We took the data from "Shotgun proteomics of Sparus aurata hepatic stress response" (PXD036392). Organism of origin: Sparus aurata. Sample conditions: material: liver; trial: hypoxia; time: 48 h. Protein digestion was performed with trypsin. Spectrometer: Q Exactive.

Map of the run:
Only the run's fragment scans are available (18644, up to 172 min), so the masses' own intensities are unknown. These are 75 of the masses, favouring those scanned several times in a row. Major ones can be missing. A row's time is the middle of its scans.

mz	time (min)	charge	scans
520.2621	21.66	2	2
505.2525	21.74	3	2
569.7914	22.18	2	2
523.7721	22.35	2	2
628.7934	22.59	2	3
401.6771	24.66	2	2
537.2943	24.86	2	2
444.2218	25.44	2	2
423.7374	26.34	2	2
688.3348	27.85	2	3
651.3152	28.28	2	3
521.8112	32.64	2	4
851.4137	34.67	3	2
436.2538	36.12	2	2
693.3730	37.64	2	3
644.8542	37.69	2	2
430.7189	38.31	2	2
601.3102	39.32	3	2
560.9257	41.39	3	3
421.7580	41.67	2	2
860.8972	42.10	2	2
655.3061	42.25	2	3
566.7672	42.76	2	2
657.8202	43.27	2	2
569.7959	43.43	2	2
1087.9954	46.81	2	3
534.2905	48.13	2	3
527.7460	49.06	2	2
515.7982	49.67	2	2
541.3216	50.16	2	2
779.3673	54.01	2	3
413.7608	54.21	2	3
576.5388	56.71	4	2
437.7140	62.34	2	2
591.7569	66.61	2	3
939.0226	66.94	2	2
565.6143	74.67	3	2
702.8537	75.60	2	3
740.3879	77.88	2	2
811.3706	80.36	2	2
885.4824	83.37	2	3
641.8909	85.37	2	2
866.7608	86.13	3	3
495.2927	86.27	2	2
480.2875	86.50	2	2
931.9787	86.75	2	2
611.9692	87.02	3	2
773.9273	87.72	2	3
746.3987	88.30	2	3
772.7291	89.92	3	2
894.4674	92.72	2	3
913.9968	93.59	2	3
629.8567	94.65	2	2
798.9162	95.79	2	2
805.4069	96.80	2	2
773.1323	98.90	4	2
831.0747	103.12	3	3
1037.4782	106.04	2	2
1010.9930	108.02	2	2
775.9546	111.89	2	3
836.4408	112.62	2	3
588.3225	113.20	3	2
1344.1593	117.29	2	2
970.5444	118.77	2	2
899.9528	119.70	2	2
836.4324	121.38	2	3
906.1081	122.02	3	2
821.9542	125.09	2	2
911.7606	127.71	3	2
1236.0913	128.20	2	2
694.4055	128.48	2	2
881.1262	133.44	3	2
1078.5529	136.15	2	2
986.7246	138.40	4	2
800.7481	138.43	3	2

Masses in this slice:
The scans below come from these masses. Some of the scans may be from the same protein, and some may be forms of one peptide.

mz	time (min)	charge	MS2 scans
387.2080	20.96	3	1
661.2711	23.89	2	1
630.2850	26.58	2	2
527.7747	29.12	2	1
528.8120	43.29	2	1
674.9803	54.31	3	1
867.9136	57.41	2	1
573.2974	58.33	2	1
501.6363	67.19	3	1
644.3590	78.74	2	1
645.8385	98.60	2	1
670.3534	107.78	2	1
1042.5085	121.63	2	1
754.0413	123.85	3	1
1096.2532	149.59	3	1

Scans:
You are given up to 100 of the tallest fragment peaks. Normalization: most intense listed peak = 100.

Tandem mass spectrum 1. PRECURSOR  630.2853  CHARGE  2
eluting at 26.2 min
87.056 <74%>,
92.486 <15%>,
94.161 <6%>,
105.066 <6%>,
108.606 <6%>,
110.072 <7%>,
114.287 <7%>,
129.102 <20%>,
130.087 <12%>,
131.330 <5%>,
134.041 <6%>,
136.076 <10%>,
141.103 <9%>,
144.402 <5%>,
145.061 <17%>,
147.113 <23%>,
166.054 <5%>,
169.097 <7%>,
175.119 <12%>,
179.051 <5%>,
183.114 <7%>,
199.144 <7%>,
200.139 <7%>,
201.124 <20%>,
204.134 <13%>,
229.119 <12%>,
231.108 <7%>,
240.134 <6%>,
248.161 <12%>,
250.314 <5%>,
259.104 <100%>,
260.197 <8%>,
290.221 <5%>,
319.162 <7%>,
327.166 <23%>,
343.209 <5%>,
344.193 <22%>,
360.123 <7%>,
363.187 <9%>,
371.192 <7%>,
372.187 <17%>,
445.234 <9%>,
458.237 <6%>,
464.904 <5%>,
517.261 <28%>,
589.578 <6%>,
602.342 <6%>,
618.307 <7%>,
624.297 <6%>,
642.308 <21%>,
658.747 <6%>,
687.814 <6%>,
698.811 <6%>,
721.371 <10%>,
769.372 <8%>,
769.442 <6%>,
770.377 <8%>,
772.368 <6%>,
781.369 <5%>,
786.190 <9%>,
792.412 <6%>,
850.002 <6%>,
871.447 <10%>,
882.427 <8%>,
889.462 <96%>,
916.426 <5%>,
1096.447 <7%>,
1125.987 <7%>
Marked peaks: nothing assigned
Leading candidate: not identified
A peptide near this m/z would explain some peaks: SGNIPAGTTVDTK [z=2] - b2 145.061, y1 147.113, y2 248.161, b3 259.104, y3 363.187, b4 372.187, y7 721.371, y8 792.412, y9 889.462

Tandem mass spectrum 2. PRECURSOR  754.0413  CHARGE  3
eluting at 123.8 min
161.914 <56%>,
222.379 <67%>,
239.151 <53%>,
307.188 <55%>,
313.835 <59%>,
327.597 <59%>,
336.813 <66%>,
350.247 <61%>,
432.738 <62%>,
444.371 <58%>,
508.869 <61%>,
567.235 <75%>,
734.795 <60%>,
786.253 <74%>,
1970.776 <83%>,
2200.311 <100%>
Marked peaks: nothing assigned
Leading candidate: no confident match

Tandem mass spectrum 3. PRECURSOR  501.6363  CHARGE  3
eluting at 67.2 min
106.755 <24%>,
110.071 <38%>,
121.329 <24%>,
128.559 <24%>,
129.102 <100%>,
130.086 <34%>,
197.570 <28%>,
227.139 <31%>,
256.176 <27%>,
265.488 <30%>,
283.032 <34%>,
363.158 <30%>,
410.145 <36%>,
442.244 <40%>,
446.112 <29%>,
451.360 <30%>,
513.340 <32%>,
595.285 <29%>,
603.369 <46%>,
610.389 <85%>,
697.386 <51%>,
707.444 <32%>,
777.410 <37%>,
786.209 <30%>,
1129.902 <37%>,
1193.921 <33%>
Marked peaks: y5 513.340, y6 +P 610.389, y7 +P 707.444, b7 697.386, y1-17 130.086, a2 129.102
Leading candidate: VGLKPSDVPPPLGVK - highly likely

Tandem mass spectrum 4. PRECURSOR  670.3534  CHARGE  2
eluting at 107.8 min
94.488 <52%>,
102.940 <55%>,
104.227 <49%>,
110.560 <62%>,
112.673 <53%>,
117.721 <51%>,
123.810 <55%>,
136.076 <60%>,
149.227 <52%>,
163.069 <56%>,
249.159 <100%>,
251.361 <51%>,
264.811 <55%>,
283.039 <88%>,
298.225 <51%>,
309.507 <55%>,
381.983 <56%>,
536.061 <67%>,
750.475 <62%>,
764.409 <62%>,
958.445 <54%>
Marked peaks: y7 764.409, a2 249.159, imm Y 136.076
Leading candidate: YLALDLGGTNFR - about even

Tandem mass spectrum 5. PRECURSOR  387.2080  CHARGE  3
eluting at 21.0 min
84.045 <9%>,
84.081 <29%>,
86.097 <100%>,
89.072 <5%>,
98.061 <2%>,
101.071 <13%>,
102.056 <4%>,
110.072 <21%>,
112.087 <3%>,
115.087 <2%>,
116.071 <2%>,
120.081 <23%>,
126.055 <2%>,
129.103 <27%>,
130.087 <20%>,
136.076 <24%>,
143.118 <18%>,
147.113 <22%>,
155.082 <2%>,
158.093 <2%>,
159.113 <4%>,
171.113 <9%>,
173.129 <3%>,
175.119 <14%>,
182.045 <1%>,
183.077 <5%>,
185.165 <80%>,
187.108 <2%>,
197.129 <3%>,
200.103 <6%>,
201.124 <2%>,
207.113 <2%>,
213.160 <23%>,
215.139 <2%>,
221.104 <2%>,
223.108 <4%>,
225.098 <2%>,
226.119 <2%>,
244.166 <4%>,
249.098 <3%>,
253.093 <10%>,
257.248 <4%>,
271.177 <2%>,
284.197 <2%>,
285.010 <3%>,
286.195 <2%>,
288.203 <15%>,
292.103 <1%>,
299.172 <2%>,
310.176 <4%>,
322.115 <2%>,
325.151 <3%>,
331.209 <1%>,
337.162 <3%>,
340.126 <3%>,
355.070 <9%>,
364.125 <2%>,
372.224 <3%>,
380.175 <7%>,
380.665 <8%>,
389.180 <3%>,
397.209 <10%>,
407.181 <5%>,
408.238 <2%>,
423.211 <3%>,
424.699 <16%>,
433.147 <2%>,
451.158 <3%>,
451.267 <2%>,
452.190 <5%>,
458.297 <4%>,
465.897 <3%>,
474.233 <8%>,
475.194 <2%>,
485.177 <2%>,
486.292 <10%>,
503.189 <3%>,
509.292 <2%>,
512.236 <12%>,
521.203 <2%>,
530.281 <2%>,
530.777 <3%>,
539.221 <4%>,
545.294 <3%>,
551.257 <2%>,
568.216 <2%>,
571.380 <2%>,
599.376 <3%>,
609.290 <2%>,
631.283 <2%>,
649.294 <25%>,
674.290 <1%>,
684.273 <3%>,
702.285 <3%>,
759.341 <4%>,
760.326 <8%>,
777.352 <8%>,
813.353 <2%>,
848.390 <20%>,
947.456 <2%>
Marked peaks: y1 +K 147.113, y2 +Y 310.176, y3 +S 397.209, y4 +D 512.236, y5 +H 649.294, y5^2 325.151, y6 +Q 777.352, y6^2 389.180, y7 +A 848.390, y7^2 424.699, y8 +V 947.456, y8^2 474.233, y9^2 +L 530.777, b2 +VL 213.160, y1-18 129.103, y1-17 130.087, y5-18 631.283, y6-18 759.341, y6-17 760.326, y6-17^2 380.665, a2 185.165, int(VA-28) 143.118, int(VA) 171.113, int(AQ) 200.103, int(HD-28) 225.098, int(HD) 253.093, int(LVA) 284.197, int(VAQ) 299.172, int(HDS-18) 322.115, int(AQH) 337.162, int(HDS) 340.126, int(AQHD) 452.190, int(HDSY) 503.189, imm Q-17 84.045, imm K-17 84.081, imm L/I 86.097, imm Q 101.071, imm H 110.072, imm Y 136.076
Leading candidate: VLVAQHDSYK - almost certain

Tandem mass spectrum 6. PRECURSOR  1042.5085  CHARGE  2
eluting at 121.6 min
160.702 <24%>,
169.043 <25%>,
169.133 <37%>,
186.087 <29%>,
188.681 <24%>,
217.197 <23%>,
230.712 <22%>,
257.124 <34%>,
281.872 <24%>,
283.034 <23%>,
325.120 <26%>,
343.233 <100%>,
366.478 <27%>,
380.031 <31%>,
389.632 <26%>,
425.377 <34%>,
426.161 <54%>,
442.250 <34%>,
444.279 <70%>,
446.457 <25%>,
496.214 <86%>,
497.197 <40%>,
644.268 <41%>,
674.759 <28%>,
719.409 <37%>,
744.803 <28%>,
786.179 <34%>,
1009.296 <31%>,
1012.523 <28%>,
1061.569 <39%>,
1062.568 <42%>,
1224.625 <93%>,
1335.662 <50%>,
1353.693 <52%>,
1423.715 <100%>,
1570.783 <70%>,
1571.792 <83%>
Marked peaks: y3 +PVK 343.233, y4 +T 444.279, y6 +QF 719.409, y9 +NLD 1061.569, y10 +Y 1224.625, y12 +AQ 1423.715, y13 +F 1570.783, y11-17 1335.662, b5-17 426.161, b6-18 496.214, b6-17 497.197, b7-17 644.268, int(AN) 186.087, int(AAN) 257.124, y9+i 1062.568, y13+i 1571.792
Leading candidate: EGAANAFAQYNLDQFTPVK - highly likely

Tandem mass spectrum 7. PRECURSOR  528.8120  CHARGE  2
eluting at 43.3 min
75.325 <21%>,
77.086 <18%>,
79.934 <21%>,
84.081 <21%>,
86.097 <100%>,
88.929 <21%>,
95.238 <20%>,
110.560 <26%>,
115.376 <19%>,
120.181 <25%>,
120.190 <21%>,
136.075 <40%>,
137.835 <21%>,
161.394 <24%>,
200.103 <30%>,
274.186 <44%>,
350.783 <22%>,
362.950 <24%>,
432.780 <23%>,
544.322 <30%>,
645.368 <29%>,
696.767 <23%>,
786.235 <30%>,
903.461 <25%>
Marked peaks: y5 544.322, y6 +T 645.368, b3 +GAA 200.103, imm L/I 86.097
Leading candidate: GAALVTAVAQR - highly likely

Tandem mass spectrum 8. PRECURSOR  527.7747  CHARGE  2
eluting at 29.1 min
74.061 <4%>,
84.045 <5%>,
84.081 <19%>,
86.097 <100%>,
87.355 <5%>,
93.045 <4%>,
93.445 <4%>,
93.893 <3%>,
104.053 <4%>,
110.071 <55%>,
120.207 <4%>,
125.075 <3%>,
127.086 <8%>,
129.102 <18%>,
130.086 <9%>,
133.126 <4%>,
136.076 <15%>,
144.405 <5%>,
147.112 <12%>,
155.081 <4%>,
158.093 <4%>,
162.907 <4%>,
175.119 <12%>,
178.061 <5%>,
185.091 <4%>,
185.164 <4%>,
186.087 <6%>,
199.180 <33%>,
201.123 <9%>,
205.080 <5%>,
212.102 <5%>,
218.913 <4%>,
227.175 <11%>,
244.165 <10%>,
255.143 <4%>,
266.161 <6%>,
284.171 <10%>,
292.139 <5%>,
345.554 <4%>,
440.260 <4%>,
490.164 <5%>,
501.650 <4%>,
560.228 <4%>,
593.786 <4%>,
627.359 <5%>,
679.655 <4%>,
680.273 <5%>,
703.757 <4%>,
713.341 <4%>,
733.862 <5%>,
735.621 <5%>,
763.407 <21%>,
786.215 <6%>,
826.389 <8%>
Marked peaks: nothing assigned
Leading candidate: unknown

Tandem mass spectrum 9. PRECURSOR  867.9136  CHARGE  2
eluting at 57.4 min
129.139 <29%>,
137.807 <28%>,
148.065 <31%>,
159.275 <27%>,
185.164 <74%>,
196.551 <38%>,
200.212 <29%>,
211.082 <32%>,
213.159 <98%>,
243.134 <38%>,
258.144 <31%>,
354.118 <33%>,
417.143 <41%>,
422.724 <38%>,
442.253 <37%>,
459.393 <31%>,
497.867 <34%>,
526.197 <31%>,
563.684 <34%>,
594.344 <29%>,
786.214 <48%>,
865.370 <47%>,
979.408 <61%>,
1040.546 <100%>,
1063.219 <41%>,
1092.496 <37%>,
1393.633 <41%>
Marked peaks: y7 865.370, y8 +N 979.408, y9 +L 1092.496, y12 +AET 1393.633, b2 +VL 213.159, y2-18 258.144, a2 185.164
Leading candidate: VLEAETLNNNMTEEK - highly likely

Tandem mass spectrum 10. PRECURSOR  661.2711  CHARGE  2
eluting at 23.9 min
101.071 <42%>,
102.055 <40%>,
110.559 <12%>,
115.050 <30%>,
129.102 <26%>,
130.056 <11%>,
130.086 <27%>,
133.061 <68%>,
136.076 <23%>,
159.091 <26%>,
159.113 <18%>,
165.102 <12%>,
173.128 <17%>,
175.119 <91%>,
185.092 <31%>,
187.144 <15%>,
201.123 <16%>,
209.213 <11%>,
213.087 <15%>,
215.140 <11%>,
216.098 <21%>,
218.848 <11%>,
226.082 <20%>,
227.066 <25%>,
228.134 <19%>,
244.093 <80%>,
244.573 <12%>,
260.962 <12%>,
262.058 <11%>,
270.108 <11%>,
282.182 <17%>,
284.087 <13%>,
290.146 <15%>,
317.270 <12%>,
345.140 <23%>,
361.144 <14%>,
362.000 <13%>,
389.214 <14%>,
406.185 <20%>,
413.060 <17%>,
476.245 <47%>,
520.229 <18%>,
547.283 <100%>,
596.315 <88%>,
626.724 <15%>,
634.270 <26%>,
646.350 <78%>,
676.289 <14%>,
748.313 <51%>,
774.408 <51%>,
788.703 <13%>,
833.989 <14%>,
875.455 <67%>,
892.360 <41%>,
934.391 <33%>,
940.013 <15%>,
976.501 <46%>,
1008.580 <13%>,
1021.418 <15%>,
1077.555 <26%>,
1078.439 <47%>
Marked peaks: y1 +R 175.119, y3 +C(cam)A 406.185, y4 +N 520.229, y5 +N 634.270, y6 +N 748.313, y7 +W 934.391, y8 +S 1021.418, y9 +G 1078.439, b2 +DQ 244.093, b2-18 226.082, b2-17 227.066, b3-17 284.087, a2 216.098, imm Q 101.071, imm W 159.091
Leading candidate: DQGSWNNNC(cam)AR - almost certain
Likely also present: GGETTTQVASVDR [z=2] - b2 115.050, y2 290.146, b4 345.140, y3 389.214, y4 476.245, y5 547.283, y6 646.350, y7 774.408, y8 875.455, y9 976.501, y10 1077.555

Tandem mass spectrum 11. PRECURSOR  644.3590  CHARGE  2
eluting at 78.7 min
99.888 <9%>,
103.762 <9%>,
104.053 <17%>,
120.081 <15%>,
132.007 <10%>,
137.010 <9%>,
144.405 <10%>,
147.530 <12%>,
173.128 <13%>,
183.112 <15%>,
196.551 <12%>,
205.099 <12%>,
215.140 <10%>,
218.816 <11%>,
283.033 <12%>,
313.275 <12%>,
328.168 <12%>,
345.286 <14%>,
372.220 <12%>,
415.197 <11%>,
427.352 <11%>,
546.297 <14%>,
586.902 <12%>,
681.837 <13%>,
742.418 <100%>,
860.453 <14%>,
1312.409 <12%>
Marked peaks: b5 546.297, b7 +PV 742.418, b2-18 183.112, b4-18 415.197, a2 173.128, int(TL) 215.140, imm M 104.053
Leading candidate: VTMTLPVVNSAR - about even

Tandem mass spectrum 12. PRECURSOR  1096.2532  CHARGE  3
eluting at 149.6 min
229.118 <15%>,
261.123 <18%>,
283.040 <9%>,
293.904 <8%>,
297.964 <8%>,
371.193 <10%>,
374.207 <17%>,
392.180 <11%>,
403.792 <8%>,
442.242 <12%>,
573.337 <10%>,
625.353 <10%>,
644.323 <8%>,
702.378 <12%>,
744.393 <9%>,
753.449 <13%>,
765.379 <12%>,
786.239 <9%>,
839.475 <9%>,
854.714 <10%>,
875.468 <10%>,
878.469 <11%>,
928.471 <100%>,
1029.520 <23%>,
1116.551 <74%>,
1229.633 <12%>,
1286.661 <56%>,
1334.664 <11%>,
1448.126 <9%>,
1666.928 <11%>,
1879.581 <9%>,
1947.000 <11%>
Marked peaks: y5 573.337, y6 +E 702.378, y8 +PE 928.471, y9 +T 1029.520, y10 +S 1116.551, y11 +I 1229.633, y12 +G 1286.661, b2 +DI 229.118, b3 +Y 392.180, b6 +PYL 765.379, b7 +I 878.469, y4-18 442.242, int(YP) 261.123, int(IQE) 371.193, int(IYP) 374.207, int(PTLAEL) 625.353, int(PYLIQE) 744.393
Leading candidate: DIYPYLIQELKPTLAELGISTPEELGIDR - highly likely

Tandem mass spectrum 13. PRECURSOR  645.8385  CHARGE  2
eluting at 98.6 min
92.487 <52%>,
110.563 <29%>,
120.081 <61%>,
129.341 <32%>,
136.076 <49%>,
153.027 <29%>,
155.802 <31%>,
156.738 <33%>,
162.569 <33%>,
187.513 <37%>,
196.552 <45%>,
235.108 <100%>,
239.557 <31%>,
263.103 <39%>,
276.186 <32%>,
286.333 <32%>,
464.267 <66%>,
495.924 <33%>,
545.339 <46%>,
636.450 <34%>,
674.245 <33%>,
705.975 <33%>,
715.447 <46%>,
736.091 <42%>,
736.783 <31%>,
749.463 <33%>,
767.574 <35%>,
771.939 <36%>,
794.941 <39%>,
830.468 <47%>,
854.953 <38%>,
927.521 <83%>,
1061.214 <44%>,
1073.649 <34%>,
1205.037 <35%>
Marked peaks: nothing assigned
Leading candidate: no reliable match

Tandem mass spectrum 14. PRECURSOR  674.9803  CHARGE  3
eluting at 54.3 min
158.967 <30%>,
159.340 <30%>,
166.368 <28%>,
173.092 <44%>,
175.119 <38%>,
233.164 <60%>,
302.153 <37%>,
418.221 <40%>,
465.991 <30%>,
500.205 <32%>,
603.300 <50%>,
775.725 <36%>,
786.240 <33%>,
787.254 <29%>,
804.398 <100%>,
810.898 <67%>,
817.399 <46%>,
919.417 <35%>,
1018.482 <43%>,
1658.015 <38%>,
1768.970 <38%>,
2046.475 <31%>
Marked peaks: y1 +R 175.119, y3 +GW 418.221, y7 804.398, y8 +D 919.417, y9 +V 1018.482, y14^2 810.898, b5 500.205, a2 173.092, int(PRPHD) 603.300
Leading candidate: EASDPRPHDVDGSLEGWR - highly likely

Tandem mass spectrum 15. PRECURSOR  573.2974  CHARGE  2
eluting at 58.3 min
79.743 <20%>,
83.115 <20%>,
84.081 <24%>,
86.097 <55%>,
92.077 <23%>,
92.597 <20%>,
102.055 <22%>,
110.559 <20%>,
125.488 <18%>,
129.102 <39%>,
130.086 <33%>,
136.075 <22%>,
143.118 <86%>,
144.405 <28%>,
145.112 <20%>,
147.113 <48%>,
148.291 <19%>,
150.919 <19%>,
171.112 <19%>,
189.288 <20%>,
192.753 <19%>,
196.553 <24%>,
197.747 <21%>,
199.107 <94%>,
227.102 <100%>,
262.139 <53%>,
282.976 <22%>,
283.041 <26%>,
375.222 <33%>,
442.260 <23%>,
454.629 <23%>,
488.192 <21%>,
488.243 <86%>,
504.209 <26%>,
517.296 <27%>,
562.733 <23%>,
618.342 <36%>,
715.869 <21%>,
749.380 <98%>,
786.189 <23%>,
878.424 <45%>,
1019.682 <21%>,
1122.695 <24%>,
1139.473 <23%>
Marked peaks: y1 +K 147.113, y2 +D 262.139, y3 +L 375.222, y5 +AA 517.296, y6 +T 618.342, y7 +M 749.380, y8 +E 878.424, y9^2 +P 488.243, b2 +AV 171.112, y1-18 129.102, y1-17 130.086, a2 143.118, int(PE-28) 199.107, int(PE) 227.102, imm K-17 84.081, imm L/I 86.097, imm E 102.055
Leading candidate: AVPEMTAALDK - almost certain

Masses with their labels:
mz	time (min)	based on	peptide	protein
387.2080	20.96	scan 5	VLVAQHDSYK	ETFA
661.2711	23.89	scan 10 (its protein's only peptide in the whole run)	DQGSWNNNC(cam)AR	MFAP4 (rests on one peptide)
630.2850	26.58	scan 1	unknown	-
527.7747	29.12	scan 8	unknown	-
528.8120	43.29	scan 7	GAALVTAVAQR	HKDC1
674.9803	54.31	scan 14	EASDPRPHDVDGSLEGWR	CAPZA2
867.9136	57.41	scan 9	VLEAETLNNNMTEEK	mia3
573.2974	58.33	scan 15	AVPEMTAALDK	ETFA
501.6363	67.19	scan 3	VGLKPSDVPPPLGVK	UCP1
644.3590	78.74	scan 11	VTMTLPVVNSAR (uncertain)	PGLS, if the peptide is right
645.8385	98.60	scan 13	unknown	-
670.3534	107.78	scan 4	YLALDLGGTNFR (uncertain)	HKDC1, if the peptide is right
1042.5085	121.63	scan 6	EGAANAFAQYNLDQFTPVK	CAPZA2
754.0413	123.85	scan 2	unknown	-
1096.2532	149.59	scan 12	DIYPYLIQELKPTLAELGISTPEELGIDR	Cytochrome c oxidase subunit 5A, mitochondrial (A0A671XY11)

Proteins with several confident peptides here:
- Scans 5 and 15: 2 peptides of Electron transfer flavoprotein subunit alpha, mitochondrial (ETFA, A0A671XRW6). These scans cover residues 136-145 and 382-392 of its 392 residues.
- Scans 6 and 14: 2 peptides of F-actin-capping protein subunit alpha (CAPZA2, A0A671V8Q1). These scans cover residues 64-82 and 120-137 of its 302 residues.